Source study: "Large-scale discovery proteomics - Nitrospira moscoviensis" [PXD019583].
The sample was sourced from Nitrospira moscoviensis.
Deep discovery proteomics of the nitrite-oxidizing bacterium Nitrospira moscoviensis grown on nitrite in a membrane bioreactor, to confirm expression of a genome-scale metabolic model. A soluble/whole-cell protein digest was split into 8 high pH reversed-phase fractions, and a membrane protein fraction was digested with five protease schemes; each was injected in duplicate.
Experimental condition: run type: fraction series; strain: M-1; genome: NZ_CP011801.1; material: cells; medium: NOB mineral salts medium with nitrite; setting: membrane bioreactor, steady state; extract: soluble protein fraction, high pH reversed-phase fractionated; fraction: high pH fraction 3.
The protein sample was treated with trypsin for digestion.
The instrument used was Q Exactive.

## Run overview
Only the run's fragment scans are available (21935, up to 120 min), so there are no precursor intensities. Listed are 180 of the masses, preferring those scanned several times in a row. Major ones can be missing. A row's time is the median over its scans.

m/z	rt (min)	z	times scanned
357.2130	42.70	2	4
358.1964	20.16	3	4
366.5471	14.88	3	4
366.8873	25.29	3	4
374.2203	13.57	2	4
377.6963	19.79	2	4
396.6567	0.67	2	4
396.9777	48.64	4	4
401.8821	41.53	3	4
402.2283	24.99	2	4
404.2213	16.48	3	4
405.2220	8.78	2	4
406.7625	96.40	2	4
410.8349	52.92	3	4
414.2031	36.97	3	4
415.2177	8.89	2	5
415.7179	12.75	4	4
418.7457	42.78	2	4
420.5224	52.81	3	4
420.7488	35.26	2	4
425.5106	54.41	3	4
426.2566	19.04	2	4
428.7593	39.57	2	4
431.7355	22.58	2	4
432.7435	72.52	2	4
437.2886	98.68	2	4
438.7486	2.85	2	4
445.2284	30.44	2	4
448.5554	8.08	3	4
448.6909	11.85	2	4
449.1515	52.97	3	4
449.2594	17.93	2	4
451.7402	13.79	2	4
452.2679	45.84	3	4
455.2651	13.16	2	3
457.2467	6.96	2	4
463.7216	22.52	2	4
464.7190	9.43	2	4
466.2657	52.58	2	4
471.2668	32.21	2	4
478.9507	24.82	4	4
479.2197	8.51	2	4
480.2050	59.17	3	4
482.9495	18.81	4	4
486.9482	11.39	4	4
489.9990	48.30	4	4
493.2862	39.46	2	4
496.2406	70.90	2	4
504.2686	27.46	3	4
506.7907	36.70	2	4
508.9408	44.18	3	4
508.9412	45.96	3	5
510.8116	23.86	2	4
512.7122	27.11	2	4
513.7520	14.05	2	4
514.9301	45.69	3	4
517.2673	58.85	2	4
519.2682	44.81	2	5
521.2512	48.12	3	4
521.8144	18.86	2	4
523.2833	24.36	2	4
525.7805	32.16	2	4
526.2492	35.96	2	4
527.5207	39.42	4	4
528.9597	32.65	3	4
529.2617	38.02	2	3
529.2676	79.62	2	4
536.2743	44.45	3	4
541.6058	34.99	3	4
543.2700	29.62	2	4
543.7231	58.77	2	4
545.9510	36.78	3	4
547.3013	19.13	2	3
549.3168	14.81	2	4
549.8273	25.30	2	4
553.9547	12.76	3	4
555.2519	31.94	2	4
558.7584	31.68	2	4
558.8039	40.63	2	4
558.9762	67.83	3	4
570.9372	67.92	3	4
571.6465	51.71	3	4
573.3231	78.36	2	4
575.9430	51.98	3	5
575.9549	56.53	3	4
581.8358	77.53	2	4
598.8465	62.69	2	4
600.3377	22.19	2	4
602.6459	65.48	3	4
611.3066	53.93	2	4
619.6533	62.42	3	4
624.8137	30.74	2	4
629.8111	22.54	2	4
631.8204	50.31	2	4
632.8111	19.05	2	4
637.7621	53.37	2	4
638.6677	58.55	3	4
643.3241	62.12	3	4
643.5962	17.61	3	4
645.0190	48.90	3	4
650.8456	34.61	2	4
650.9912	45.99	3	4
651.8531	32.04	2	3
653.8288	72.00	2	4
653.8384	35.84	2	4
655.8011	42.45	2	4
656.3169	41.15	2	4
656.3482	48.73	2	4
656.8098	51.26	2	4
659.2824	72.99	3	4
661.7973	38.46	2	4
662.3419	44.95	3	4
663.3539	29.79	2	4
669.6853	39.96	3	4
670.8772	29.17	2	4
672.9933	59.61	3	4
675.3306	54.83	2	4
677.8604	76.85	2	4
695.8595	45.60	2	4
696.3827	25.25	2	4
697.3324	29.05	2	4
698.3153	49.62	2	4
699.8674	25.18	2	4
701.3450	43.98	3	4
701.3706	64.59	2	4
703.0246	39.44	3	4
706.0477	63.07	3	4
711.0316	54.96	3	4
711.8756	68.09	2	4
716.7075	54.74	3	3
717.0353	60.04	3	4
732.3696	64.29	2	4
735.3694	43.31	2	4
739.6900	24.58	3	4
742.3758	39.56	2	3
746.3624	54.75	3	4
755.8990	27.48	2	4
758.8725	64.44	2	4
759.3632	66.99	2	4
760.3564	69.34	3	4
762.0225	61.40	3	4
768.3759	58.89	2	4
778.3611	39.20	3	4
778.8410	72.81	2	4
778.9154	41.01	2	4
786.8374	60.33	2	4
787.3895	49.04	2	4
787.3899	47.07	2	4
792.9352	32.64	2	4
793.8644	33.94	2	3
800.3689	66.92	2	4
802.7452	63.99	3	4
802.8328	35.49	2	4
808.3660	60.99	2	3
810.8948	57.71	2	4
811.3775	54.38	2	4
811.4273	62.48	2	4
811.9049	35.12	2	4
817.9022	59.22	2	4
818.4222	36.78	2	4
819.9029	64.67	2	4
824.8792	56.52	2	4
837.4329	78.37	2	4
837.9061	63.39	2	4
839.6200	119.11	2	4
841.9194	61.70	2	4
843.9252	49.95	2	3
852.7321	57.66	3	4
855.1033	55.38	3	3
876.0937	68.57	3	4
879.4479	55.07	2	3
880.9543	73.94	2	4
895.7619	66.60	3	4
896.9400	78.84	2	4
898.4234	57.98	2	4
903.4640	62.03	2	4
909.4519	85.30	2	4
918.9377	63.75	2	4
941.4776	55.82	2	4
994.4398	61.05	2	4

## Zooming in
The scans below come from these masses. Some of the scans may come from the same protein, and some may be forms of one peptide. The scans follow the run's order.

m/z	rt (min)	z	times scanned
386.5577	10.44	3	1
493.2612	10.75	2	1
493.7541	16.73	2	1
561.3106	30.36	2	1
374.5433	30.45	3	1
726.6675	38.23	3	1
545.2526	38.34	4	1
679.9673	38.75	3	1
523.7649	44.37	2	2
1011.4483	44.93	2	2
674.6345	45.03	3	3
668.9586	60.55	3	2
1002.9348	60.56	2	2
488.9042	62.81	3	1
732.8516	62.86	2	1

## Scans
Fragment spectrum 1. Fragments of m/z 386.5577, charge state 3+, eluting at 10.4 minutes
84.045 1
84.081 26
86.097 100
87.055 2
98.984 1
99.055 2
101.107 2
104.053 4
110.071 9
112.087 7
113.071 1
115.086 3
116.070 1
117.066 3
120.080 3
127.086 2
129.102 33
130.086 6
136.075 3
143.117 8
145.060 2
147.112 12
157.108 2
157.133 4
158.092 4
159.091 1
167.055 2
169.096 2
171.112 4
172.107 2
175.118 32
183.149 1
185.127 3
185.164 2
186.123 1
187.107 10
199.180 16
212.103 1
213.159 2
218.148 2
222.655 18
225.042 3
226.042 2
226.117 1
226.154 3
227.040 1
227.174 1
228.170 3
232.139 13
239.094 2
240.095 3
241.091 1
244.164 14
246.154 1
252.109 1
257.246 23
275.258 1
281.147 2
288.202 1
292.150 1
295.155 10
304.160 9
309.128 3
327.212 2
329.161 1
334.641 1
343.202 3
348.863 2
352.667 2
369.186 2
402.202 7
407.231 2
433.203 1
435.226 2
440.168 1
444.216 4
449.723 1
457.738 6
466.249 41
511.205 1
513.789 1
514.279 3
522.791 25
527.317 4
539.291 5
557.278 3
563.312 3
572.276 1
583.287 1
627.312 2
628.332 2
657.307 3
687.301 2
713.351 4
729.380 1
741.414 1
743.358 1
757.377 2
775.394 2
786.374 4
Peak assignments: y_1 at 175.12; y_2 at 304.16; y_3 at 433.20; y_4(2+) at 295.16; y_5(2+) at 352.67; y_6(2+) at 402.20; y_7(2+) at 466.25; y_8(2+) at 522.79; y_8(3+) at 348.86; b_2 at 227.17; y_1-H2O at 157.11; y_1-NH3 at 158.09; y_4-NH3 at 572.28; y_5-NH3 at 687.30; y_6-NH3 at 786.37; y_7-NH3(2+) at 457.74; y_8-H2O(2+) at 513.79; y_8-NH3(2+) at 514.28; a_2 at 199.18; internal-KV at 228.17; immonium E-H2O at 84.05; immonium K-NH3 at 84.08; immonium L/I at 86.10; immonium K at 101.11; immonium R-NH3 at 112.09
Shortlist: {"IIKVDREER": "99%"}
From: Small ribosomal subunit protein bS1 (rpsA, A0A0K2G782)

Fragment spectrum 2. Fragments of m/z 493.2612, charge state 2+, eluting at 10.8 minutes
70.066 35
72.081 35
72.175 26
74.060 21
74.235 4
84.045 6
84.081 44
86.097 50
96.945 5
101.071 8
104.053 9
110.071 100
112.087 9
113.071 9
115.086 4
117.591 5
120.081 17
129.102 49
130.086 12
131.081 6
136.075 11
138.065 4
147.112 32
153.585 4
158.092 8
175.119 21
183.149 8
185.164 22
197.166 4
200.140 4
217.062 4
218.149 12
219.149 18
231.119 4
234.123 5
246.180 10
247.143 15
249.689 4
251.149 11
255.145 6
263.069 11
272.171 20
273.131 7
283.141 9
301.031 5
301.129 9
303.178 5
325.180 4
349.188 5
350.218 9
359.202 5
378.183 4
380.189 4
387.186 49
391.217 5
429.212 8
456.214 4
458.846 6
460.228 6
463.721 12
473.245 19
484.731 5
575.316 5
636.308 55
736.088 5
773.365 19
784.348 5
Peak assignments: y_1 at 175.12; y_2 at 272.17; y_3 at 359.20; y_4 at 473.25; y_5 at 636.31; y_6 at 773.37; y_6(2+) at 387.19; b_3 at 350.22; y_1-NH3 at 158.09; y_2-NH3 at 255.15; y_4-NH3 at 456.21; y_6-H2O(2+) at 378.18; a_2 at 185.16; internal-IH at 251.15; internal-HY at 301.13; immonium P at 70.07; immonium V at 72.08; immonium L/I at 86.10; immonium H at 110.07; immonium R-NH3 at 112.09; immonium Y at 136.08
Shortlist: {"VIHYNSPR": "99%"}
From: Sigma-54 dependent transcriptional regulator (atoC, A0A0K2GEN3)

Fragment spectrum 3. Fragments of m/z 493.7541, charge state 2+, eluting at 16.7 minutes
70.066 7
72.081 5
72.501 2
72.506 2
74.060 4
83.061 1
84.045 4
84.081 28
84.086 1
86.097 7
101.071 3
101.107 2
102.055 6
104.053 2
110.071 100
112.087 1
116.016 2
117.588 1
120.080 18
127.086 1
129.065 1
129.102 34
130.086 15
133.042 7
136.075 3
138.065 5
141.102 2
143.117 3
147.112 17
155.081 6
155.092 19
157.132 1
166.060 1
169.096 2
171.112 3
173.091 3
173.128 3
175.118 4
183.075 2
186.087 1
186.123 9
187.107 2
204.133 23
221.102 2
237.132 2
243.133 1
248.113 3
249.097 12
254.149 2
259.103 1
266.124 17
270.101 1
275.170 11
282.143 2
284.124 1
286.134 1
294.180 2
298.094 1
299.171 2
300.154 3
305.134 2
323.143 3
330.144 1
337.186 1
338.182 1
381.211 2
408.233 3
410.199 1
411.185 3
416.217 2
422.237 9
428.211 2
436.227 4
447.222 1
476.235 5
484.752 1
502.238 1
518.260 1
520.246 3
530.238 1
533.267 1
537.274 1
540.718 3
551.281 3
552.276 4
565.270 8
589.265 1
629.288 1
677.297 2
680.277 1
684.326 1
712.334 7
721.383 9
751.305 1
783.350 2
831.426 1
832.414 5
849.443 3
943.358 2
Peak assignments: y_1 at 147.11; y_2 at 204.13; y_3 at 275.17; y_4 at 422.24; y_5 at 551.28; y_7 at 721.38; y_8 at 849.44; b_2 at 266.12; b_3 at 323.14; b_4 at 436.23; b_5 at 565.27; b_6 at 712.33; y_1-H2O at 129.10; y_1-NH3 at 130.09; y_2-H2O at 186.12; y_2-NH3 at 187.11; y_5-H2O at 533.27; y_8-H2O at 831.43; y_8-NH3 at 832.41; y_8-H2O(2+) at 416.22; b_2-H2O at 248.11; b_2-NH3 at 249.10; b_3-H2O at 305.13; a_4 at 408.23; a_5 at 537.27; parent-H2O(2+) at 484.75; internal-AG at 129.07; internal-GI-CO at 143.12; internal-GI at 171.11; internal-QG at 186.09; internal-IE at 243.13; internal-GIE-H2O at 282.14; internal-QGI at 299.17; internal-GIE at 300.15; internal-QGIE at 428.21; internal-GIEF at 447.22; immonium E-H2O at 84.05; immonium K-NH3 at 84.08; immonium L/I at 86.10; immonium Q at 101.07; immonium K at 101.11; immonium E at 102.06; immonium H at 110.07; immonium F at 120.08
Shortlist: {"HQGIEFAGK": "99%"}
From: Iron(III) dicitrate transport protein FecA (fecA, A0A0K2G9R9)

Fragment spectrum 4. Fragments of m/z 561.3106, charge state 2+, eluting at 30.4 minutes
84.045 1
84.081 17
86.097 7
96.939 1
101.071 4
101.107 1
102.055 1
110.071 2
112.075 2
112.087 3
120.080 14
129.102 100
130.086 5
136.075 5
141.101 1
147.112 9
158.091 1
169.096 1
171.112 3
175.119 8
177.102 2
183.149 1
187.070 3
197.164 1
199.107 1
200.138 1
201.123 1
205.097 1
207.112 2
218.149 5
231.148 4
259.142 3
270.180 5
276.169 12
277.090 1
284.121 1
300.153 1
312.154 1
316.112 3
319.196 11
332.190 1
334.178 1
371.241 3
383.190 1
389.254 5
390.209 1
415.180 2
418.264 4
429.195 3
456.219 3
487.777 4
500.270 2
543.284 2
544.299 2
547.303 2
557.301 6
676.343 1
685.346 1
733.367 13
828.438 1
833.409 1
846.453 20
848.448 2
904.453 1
Peak assignments: y_1 at 147.11; y_2 at 218.15; y_3 at 319.20; y_4 at 418.26; y_5 at 547.30; y_6 at 676.34; y_7 at 733.37; y_8 at 846.45; y_9(2+) at 487.78; b_2 at 276.17; b_3 at 389.25; y_1-H2O at 129.10; y_1-NH3 at 130.09; y_2-H2O at 200.14; y_2-NH3 at 201.12; y_8-H2O at 828.44; b_2-NH3 at 259.14; b_3-H2O at 371.24; b_5-H2O at 557.30; internal-LGE at 300.15; internal-GEE at 316.11; internal-GEEV at 415.18; internal-LGEE at 429.20; immonium E-H2O at 84.05; immonium K-NH3 at 84.08; immonium L/I at 86.10; immonium K at 101.11; immonium E at 102.06; immonium F at 120.08
Shortlist: {"FKLGEEVTAK": "99%"}
From: Small ribosomal subunit protein bS1 (rpsA, A0A0K2G782)

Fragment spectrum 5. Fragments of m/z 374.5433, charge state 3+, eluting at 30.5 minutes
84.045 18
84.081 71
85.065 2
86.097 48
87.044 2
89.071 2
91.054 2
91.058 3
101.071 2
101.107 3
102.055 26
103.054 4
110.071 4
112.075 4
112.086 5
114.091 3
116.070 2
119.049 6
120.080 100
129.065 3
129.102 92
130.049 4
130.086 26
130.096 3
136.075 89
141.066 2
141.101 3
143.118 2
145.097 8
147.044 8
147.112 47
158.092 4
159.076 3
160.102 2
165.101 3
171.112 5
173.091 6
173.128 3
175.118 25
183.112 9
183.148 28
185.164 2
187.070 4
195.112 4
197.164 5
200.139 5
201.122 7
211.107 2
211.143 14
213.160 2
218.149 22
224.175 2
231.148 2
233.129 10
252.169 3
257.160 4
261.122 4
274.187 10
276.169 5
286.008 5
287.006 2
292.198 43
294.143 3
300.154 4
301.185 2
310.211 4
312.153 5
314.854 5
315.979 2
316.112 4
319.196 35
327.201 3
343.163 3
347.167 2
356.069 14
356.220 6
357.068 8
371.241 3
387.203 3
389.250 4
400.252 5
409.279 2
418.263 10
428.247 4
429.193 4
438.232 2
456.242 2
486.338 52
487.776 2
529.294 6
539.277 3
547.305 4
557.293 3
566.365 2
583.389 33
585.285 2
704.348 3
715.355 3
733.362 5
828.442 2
Same neutral mass as scan 4, at another charge and at about the same time. The peaks in common include scan 4's b_3, y_1, y_2, y_3, y_4, y_5, y_7 and y_9(2+).
Peak assignments: y_1 at 147.11; y_2 at 218.15; y_3 at 319.20; y_3(2+) at 160.10; y_4 at 418.26; y_5 at 547.31; y_7 at 733.36; y_9(2+) at 487.78; b_2 at 276.17; b_3 at 389.25; y_1-H2O at 129.10; y_1-NH3 at 130.09; y_2-H2O at 200.14; y_2-NH3 at 201.12; y_3-H2O at 301.19; y_4-H2O at 400.25; y_5-H2O at 529.29; y_7-H2O at 715.36; y_8-H2O at 828.44; b_3-H2O at 371.24; internal-LGE at 300.15; internal-GEE at 316.11; internal-KLGE at 428.25; internal-LGEE at 429.19; immonium E-H2O at 84.05; immonium K-NH3 at 84.08; immonium L/I at 86.10; immonium K at 101.11; immonium E at 102.06; immonium F at 120.08
Shortlist: {"FKLGEEVTAK": "99%"}
From: Small ribosomal subunit protein bS1 (rpsA, A0A0K2G782)

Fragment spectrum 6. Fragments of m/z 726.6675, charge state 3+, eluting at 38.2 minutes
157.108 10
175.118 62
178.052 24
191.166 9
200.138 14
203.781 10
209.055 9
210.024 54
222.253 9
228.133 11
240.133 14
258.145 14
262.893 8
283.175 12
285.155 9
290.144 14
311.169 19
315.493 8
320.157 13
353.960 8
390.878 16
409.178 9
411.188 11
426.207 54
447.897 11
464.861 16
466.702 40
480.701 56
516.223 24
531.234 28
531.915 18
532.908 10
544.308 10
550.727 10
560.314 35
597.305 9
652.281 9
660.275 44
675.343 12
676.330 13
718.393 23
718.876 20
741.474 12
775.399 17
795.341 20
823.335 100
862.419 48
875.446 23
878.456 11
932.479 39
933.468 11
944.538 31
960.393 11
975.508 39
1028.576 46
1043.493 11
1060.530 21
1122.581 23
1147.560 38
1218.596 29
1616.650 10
Peak assignments: y_1 at 175.12; y_5 at 560.31; y_6 at 675.34; y_8 at 875.45; y_9 at 932.48; y_10 at 1060.53; y_11 at 1147.56; y_12 at 1218.60; b_4 at 531.23; b_5 at 660.28; b_6 at 823.34; b_7 at 960.39; b_7(2+) at 480.70; b_8(2+) at 516.22; b_11(2+) at 652.28; y_1-H2O at 157.11; y_10-NH3 at 1043.49; b_9-H2O(2+) at 550.73; a_6 at 795.34; internal-GSL-H2O at 240.13; internal-GSL at 258.15
Shortlist: {"RQMDEYHASQGSLDQSLGR": "99%"}
From: Small ribosomal subunit protein bS1 (rpsA, A0A0K2G782)

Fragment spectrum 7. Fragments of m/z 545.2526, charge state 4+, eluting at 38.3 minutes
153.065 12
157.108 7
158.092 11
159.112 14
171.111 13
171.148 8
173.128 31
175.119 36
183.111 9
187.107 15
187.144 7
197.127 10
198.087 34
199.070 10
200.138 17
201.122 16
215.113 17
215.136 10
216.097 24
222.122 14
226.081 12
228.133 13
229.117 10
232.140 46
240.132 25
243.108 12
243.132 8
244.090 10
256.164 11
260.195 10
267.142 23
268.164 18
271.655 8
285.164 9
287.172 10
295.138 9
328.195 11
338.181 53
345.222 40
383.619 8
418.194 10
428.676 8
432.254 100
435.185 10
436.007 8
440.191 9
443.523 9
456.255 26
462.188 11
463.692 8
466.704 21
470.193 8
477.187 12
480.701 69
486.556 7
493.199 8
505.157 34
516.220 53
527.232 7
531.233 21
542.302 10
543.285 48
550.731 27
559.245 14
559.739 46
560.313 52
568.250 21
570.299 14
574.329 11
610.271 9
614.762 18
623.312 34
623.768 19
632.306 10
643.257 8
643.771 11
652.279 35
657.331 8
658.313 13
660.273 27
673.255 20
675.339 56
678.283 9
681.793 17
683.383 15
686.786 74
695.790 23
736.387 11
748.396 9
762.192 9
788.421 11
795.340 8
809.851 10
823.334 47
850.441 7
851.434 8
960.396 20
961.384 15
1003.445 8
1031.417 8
Same neutral mass as scan 6, in a different charge state and at about the same time. Shared peaks include that scan's b_6, b_7, b_7(2+), b_8(2+), b_11(2+), y_1, y_5 and y_6.
Peak assignments: y_1 at 175.12; y_2 at 232.14; y_3 at 345.22; y_4 at 432.25; y_5 at 560.31; y_6 at 675.34; y_7 at 788.42; b_2 at 285.16; b_4 at 531.23; b_5 at 660.27; b_6 at 823.33; b_7 at 960.40; b_7(2+) at 480.70; b_8(2+) at 516.22; b_9(2+) at 559.74; b_10(2+) at 623.77; b_11(2+) at 652.28; b_11(3+) at 435.19; b_12(2+) at 695.79; b_14(2+) at 809.85; y_1-H2O at 157.11; y_1-NH3 at 158.09; y_2-NH3 at 215.11; y_3-NH3 at 328.20; y_5-H2O at 542.30; y_5-NH3 at 543.29; y_5-H2O(2+) at 271.66; y_6-H2O at 657.33; y_6-NH3 at 658.31; b_9-H2O(2+) at 550.73; b_10-H2O(2+) at 614.76; b_12-H2O(2+) at 686.79; a_6 at 795.34; internal-LG at 171.11; internal-SL-CO at 173.13; internal-SL-H2O at 183.11; internal-SQ-H2O at 198.09; internal-SL at 201.12; internal-SQ at 216.10; internal-LD at 229.12; internal-DQ at 244.09
Shortlist: {"RQMDEYHASQGSLDQSLGR": "99%"}
From: Small ribosomal subunit protein bS1 (rpsA, A0A0K2G782)

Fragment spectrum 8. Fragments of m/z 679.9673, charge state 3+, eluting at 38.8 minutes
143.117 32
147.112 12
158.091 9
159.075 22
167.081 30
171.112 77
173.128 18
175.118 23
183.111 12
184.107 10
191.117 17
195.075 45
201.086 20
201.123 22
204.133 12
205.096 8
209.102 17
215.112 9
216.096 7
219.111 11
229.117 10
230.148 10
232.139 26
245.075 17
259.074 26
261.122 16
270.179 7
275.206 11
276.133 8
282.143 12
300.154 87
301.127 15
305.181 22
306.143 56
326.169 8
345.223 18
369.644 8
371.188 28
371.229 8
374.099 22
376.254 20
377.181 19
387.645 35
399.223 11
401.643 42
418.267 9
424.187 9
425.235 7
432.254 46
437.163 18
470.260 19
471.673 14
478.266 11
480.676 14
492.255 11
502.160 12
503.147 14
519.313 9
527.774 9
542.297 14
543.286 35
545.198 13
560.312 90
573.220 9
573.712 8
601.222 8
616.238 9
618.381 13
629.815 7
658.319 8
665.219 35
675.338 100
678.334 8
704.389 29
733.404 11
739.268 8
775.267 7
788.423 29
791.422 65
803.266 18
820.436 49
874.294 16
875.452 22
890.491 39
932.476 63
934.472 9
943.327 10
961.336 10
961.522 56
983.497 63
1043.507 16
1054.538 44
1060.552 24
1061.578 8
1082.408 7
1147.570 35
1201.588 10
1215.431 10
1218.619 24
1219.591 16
Against scan 6, the neutral mass is about 140.10 Da lighter. Shared peaks include scan 6's y_1, y_5, y_6, y_8, y_9 and y_11.
Peak assignments: y_1 at 175.12; y_2 at 232.14; y_3 at 345.22; y_4 at 432.25; y_5 at 560.31; y_6 at 675.34; y_7 at 788.42; y_8 at 875.45; y_9 at 932.48; y_11 at 1147.57; y_13(2+) at 678.33; y_1-NH3 at 158.09; y_2-NH3 at 215.11; y_5-H2O at 542.30; y_5-NH3 at 543.29; y_6-NH3 at 658.32; y_10-NH3 at 1043.51; b_2-NH3 at 259.07; b_3-NH3 at 374.10; b_4-H2O at 502.16; b_4-NH3 at 503.15; b_5-H2O at 665.22; b_6-NH3 at 803.27; b_6-H2O(2+) at 401.64; b_7-NH3 at 874.29; b_7-H2O(2+) at 437.16; b_8-NH3 at 961.34; b_8-H2O(2+) at 480.68; b_9-NH3(2+) at 545.20; b_10-H2O(2+) at 573.22; b_10-NH3(2+) at 573.71
Shortlist: {"QM[Oxidation]DEYHASQGSLDQSLGR": "99%"}
From: Small ribosomal subunit protein bS1 (rpsA, A0A0K2G782)

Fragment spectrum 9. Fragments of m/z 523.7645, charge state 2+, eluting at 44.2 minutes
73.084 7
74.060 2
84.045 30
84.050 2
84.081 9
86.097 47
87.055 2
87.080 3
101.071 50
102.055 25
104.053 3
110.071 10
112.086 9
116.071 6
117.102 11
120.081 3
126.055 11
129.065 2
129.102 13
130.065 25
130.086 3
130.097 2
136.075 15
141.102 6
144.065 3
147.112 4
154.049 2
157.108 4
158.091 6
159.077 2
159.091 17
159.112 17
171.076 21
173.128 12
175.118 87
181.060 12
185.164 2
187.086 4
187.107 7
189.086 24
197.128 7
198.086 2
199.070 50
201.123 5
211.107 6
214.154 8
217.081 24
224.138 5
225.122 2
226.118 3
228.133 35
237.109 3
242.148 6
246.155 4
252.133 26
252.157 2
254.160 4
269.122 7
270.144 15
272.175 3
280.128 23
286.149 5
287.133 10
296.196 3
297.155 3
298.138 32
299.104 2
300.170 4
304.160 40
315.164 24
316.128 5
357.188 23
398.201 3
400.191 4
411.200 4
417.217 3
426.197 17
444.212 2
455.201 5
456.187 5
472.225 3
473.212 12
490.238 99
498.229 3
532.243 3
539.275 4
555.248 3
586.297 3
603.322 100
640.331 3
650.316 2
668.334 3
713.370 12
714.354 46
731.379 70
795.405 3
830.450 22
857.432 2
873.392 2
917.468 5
Peak assignments: y_1 at 175.12; y_2 at 304.16; y_3 at 490.24; y_4 at 603.32; y_5 at 731.38; y_6 at 830.45; b_2 at 217.08; b_4 at 444.21; y_1-H2O at 157.11; y_1-NH3 at 158.09; y_2-H2O at 286.15; y_2-NH3 at 287.13; y_3-H2O at 472.23; y_3-NH3 at 473.21; y_4-NH3 at 586.30; y_5-H2O at 713.37; y_5-NH3 at 714.35; y_5-H2O(2+) at 357.19; b_2-H2O at 199.07; b_3-H2O at 298.14; b_4-H2O at 426.20; b_5-H2O at 539.28; a_1 at 102.06; a_2 at 189.09; internal-SV-CO at 159.11; internal-SV at 187.11; internal-QL-CO at 214.15; internal-VQ at 228.13; internal-QL at 242.15; internal-LW-CO at 272.18; internal-SVQ-H2O at 297.16; internal-LW at 300.17; internal-SVQ at 315.16; internal-WE at 316.13; immonium E-H2O at 84.05; immonium L/I at 86.10; immonium Q at 101.07; immonium R-NH3 at 112.09; immonium W at 159.09
Shortlist: {"ESVQLWER": "99%"}
From: Putative Peptidase M48, Ste24p (NITMOv2_0851, A0A0K2G8I6)

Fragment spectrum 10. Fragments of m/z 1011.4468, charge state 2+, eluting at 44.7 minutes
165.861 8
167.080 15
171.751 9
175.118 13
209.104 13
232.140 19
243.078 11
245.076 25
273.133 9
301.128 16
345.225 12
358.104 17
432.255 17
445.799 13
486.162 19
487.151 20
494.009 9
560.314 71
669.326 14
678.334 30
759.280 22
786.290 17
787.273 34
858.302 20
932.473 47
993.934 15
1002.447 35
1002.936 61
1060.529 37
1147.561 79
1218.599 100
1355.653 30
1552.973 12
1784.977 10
Compared with scan 8, this peptide measures about 16.00 Da lighter. Recurring here: that scan's y_1, y_2, y_3, y_4, y_5, y_9, y_11 and y_13(2+).
Peak assignments: y_1 at 175.12; y_2 at 232.14; y_3 at 345.23; y_4 at 432.26; y_5 at 560.31; y_9 at 932.47; y_10 at 1060.53; y_11 at 1147.56; y_12 at 1218.60; y_13 at 1355.65; y_13(2+) at 678.33; y_13-H2O(2+) at 669.33; b_2-NH3 at 243.08; b_3-NH3 at 358.10; b_4-H2O at 486.16; b_4-NH3 at 487.15; b_6-H2O at 786.29; b_6-NH3 at 787.27; b_7-NH3 at 858.30; parent-H2O(2+) at 1002.45; parent-NH3(2+) at 1002.94; internal-HA at 209.10; internal-DE at 245.08; internal-YH-CO at 273.13; internal-YH at 301.13
Shortlist: {"QMDEYHASQGSLDQSLGR": "99%"}
From: Small ribosomal subunit protein bS1 (rpsA, A0A0K2G782)

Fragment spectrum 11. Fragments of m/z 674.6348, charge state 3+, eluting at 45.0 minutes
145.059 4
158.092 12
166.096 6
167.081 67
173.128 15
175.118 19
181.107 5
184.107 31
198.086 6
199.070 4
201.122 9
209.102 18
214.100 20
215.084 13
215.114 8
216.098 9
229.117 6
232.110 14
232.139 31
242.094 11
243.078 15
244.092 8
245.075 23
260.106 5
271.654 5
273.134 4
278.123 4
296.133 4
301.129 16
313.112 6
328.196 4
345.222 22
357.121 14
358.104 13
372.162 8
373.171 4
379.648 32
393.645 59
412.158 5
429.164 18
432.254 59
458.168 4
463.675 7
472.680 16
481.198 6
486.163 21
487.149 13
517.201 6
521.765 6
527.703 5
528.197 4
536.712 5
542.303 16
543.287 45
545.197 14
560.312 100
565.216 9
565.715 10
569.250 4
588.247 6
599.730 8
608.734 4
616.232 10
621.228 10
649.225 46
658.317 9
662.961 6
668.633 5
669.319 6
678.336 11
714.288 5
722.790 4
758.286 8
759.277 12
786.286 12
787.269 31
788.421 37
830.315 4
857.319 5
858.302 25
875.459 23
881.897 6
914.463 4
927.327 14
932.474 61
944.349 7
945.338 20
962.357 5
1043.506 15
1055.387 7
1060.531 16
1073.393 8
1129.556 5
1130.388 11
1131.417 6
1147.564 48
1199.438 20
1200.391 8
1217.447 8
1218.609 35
The same neutral mass as scan 10, at another charge and at about the same time. The peaks in common include scan 10's y_3, y_4, y_5, y_9, y_10, y_11, y_12 and y_13(2+).
Peak assignments: y_1 at 175.12; y_2 at 232.14; y_3 at 345.22; y_4 at 432.25; y_5 at 560.31; y_7 at 788.42; y_8 at 875.46; y_9 at 932.47; y_10 at 1060.53; y_11 at 1147.56; y_12 at 1218.61; y_13(2+) at 678.34; y_16(2+) at 881.90; b_2 at 260.11; b_8 at 962.36; y_1-NH3 at 158.09; y_2-NH3 at 215.11; y_3-NH3 at 328.20; y_5-H2O at 542.30; y_5-NH3 at 543.29; y_5-H2O(2+) at 271.65; y_6-NH3 at 658.32; y_9-H2O at 914.46; y_10-NH3 at 1043.51; y_10-H2O(2+) at 521.77; y_11-H2O at 1129.56; b_2-H2O at 242.09; b_2-NH3 at 243.08; b_3-H2O at 357.12; b_3-NH3 at 358.10; b_4-H2O at 486.16; b_4-NH3 at 487.15; b_5-H2O at 649.23; b_6-H2O at 786.29; b_6-NH3 at 787.27; b_6-H2O(2+) at 393.65; b_7-H2O at 857.32; b_7-NH3 at 858.30; b_7-H2O(2+) at 429.16; b_8-H2O at 944.35; b_8-NH3 at 945.34; b_8-H2O(2+) at 472.68; b_9-NH3 at 1073.39; b_9-H2O(2+) at 536.71; b_10-H2O(2+) at 565.22; b_10-NH3(2+) at 565.72; b_11-NH3 at 1217.45; b_11-H2O(2+) at 608.73; b_13-H2O(2+) at 722.79; a_2 at 232.11; parent-H2O(3+) at 668.63; internal-GS at 145.06; internal-SL-CO at 173.13; internal-HA-CO at 181.11; internal-SQ-H2O at 198.09; internal-SL at 201.12; internal-HA at 209.10; internal-SQ at 216.10; internal-LD at 229.12; internal-DQ at 244.09; internal-DE at 245.08; internal-YH-CO at 273.13; internal-HAS-H2O at 278.12; internal-HAS at 296.13; internal-YH at 301.13; internal-YHA at 372.16; internal-GSLD at 373.17; internal-DEYH at 545.20
Shortlist: {"QMDEYHASQGSLDQSLGR": "99%"}
From: Small ribosomal subunit protein bS1 (rpsA, A0A0K2G782)

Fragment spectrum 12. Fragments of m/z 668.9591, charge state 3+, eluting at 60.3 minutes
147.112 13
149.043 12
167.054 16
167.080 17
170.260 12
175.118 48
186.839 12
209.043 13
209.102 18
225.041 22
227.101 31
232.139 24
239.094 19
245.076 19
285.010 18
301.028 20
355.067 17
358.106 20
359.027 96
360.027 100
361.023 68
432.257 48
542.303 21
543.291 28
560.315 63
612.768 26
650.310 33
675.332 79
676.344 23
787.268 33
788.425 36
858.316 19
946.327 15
Compared with scan 10, this peptide measures about 17.02 Da lighter. Recurring here: scan 10's y_1, y_2, y_4 and y_5.
Peak assignments: y_1 at 175.12; y_2 at 232.14; y_4 at 432.26; y_5 at 560.32; y_6 at 675.33; y_7 at 788.43; b_3 at 358.11; b_6 at 787.27; b_7 at 858.32; y_5-H2O at 542.30; y_5-NH3 at 543.29; internal-HA at 209.10; internal-DE at 245.08
Shortlist: {"[Gln->pyro-Glu]-QMDEYHASQGSLDQSLGR": "99%"}
From: Small ribosomal subunit protein bS1 (rpsA, A0A0K2G782)

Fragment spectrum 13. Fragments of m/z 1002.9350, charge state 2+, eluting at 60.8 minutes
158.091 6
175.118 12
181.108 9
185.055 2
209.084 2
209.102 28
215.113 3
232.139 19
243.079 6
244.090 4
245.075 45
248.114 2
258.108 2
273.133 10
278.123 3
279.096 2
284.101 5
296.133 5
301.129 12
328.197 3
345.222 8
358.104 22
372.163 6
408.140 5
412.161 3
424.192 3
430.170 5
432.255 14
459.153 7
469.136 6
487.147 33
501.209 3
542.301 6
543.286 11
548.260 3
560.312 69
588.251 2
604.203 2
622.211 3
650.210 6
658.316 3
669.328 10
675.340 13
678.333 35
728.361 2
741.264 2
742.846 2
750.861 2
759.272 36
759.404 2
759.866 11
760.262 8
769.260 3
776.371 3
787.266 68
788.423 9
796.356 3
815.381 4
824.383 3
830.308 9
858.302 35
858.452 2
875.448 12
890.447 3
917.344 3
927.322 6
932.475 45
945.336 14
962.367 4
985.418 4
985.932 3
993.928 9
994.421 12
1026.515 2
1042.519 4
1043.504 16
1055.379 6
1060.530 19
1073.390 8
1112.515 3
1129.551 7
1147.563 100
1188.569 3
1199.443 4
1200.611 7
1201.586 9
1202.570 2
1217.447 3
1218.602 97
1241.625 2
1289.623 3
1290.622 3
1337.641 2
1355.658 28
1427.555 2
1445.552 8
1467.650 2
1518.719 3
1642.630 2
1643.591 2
The same neutral mass as scan 12, at another charge and at about the same time. The peaks in common include scan 12's b_6, b_7, y_1, y_2, y_4, y_5, y_6 and y_7.
Peak assignments: y_1 at 175.12; y_2 at 232.14; y_3 at 345.22; y_4 at 432.26; y_5 at 560.31; y_6 at 675.34; y_7 at 788.42; y_8 at 875.45; y_9 at 932.48; y_10 at 1060.53; y_11 at 1147.56; y_12 at 1218.60; y_13 at 1355.66; y_13(2+) at 678.33; y_14 at 1518.72; y_14(2+) at 759.87; y_15(2+) at 824.38; b_2 at 243.08; b_3 at 358.10; b_4 at 487.15; b_5 at 650.21; b_6 at 787.27; b_7 at 858.30; b_8 at 945.34; b_9 at 1073.39; b_11 at 1217.45; b_13 at 1445.55; y_1-NH3 at 158.09; y_2-NH3 at 215.11; y_3-NH3 at 328.20; y_5-H2O at 542.30; y_5-NH3 at 543.29; y_6-NH3 at 658.32; y_10-H2O at 1042.52; y_10-NH3 at 1043.50; y_11-H2O at 1129.55; y_13-H2O at 1337.64; y_13-H2O(2+) at 669.33; y_14-H2O(2+) at 750.86; y_15-H2O(2+) at 815.38; b_4-H2O at 469.14; b_6-H2O at 769.26; b_8-H2O at 927.32; b_9-H2O at 1055.38; b_11-H2O at 1199.44; b_13-H2O at 1427.56; b_15-H2O at 1642.63; a_4 at 459.15; a_5 at 622.21; a_6 at 759.27; a_7 at 830.31; a_8 at 917.34; parent-H2O(2+) at 993.93; parent-NH3(2+) at 994.42; internal-HA-CO at 181.11; internal-HA at 209.10; internal-DQ at 244.09; internal-DE at 245.08; internal-YH-CO at 273.13; internal-HAS-H2O at 278.12; internal-HAS at 296.13; internal-YH at 301.13; internal-YHA at 372.16; internal-DEY at 408.14; internal-EYH-H2O at 412.16; internal-HASQ at 424.19; internal-EYH at 430.17; internal-EYHA at 501.21
Shortlist: {"[Gln->pyro-Glu]-QMDEYHASQGSLDQSLGR": "99%"}
From: Small ribosomal subunit protein bS1 (rpsA, A0A0K2G782)

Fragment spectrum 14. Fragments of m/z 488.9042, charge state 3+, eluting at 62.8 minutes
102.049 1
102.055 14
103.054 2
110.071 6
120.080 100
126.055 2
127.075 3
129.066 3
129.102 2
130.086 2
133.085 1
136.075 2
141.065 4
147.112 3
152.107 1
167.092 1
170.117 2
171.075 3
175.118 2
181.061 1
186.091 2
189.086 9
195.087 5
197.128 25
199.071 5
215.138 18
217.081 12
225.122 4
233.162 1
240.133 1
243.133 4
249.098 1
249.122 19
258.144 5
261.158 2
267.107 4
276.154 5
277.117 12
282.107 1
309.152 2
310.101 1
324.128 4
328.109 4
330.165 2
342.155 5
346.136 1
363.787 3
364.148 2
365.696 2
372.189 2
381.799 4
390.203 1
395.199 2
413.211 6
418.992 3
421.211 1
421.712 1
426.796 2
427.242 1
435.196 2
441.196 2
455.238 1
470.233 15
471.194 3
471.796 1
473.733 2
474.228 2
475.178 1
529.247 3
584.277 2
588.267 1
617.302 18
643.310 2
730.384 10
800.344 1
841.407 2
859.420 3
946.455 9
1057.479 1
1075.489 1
Peak assignments: y_1 at 147.11; y_2 at 276.15; y_3 at 413.21; y_4 at 470.23; y_5 at 617.30; y_5(2+) at 309.15; y_6 at 730.38; y_6(2+) at 365.70; y_7 at 859.42; y_8 at 946.46; y_8(2+) at 473.73; y_9 at 1075.49; b_2 at 243.13; b_3 at 390.20; y_1-H2O at 129.10; y_1-NH3 at 130.09; y_2-H2O at 258.14; y_3-H2O at 395.20; y_7-H2O(2+) at 421.21; y_9-H2O at 1057.48; y_9-H2O(2+) at 529.25; b_2-H2O at 225.12; b_3-H2O at 372.19; b_5-H2O at 588.27; a_1 at 102.06; a_2 at 215.14; internal-GH-CO at 167.09; internal-ES-CO at 189.09; internal-GH at 195.09; internal-ES-H2O at 199.07; internal-ES at 217.08; internal-LF-CO at 233.16; internal-HE-H2O at 249.10; internal-FE-CO at 249.12; internal-LF at 261.16; internal-HE at 267.11; internal-FE at 277.12; internal-GHE at 324.13; internal-SEL at 330.17; internal-FGH at 342.16; internal-FES-H2O at 346.14; internal-FES at 364.15; internal-LFGH at 455.24; internal-FGHE at 471.19; immonium H at 110.07; immonium F at 120.08; y_7-H2O(2+) iso1 at 421.71
Shortlist: {"ELFESELFGHEK": "99%"}
From: Sigma-54 dependent transcriptional regulator (atoC, A0A0K2GEN3)

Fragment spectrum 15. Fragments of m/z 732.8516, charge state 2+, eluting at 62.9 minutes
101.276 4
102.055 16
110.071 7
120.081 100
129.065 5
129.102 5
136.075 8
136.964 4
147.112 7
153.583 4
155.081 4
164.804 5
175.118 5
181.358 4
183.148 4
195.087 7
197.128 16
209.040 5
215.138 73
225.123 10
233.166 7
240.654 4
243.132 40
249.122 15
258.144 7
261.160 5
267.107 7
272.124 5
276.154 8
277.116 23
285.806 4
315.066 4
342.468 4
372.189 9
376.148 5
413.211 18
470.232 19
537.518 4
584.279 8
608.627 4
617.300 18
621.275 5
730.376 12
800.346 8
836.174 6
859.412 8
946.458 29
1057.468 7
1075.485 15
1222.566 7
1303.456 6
The same neutral mass as scan 14, at another charge and at about the same time. The peaks in common include that scan's b_2, y_1, y_2, y_3, y_4, y_5, y_6 and y_8.
Peak assignments: y_1 at 147.11; y_2 at 276.15; y_3 at 413.21; y_4 at 470.23; y_5 at 617.30; y_6 at 730.38; y_8 at 946.46; y_10 at 1222.57; b_2 at 243.13; y_1-H2O at 129.10; y_2-H2O at 258.14; b_2-H2O at 225.12; b_3-H2O at 372.19; a_1 at 102.06; a_2 at 215.14; internal-GH at 195.09; internal-LF-CO at 233.17; internal-FE-CO at 249.12; internal-LF at 261.16; internal-HE at 267.11; internal-FE at 277.12; immonium H at 110.07; immonium F at 120.08
Shortlist: {"ELFESELFGHEK": "99%"}
From: Sigma-54 dependent transcriptional regulator (atoC, A0A0K2GEN3)

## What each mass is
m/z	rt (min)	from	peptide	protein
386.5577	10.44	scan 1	IIKVDREER	rpsA
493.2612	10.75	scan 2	VIHYNSPR	atoC
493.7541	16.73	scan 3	HQGIEFAGK	fecA
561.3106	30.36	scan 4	FKLGEEVTAK	rpsA
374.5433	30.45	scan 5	FKLGEEVTAK	rpsA
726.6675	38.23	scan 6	RQMDEYHASQGSLDQSLGR	rpsA
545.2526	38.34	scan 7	RQMDEYHASQGSLDQSLGR	rpsA
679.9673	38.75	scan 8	QM[Oxidation]DEYHASQGSLDQSLGR	rpsA
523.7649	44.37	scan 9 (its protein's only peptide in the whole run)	ESVQLWER	Putative Peptidase M48, Ste24p (A0A0K2G8I6) (rests on one peptide)
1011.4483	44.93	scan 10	QMDEYHASQGSLDQSLGR	rpsA
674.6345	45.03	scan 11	QMDEYHASQGSLDQSLGR	rpsA
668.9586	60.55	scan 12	[Gln->pyro-Glu]-QMDEYHASQGSLDQSLGR	rpsA
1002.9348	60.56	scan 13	[Gln->pyro-Glu]-QMDEYHASQGSLDQSLGR	rpsA
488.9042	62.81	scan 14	ELFESELFGHEK	atoC
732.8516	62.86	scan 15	ELFESELFGHEK	atoC

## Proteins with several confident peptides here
- Scans 1, 4, 5, 6, 7, 8, 10, 11, 12 and 13: 4 peptides of Small ribosomal subunit protein bS1 (rpsA, A0A0K2G782). These scans cover residues 504-522 and 538-556 of its 569 residues.
- Scans 2, 14 and 15: 2 peptides of Sigma-54 dependent transcriptional regulator (atoC, A0A0K2GEN3). These scans cover residues 184-191 and 207-218 of its 470 residues.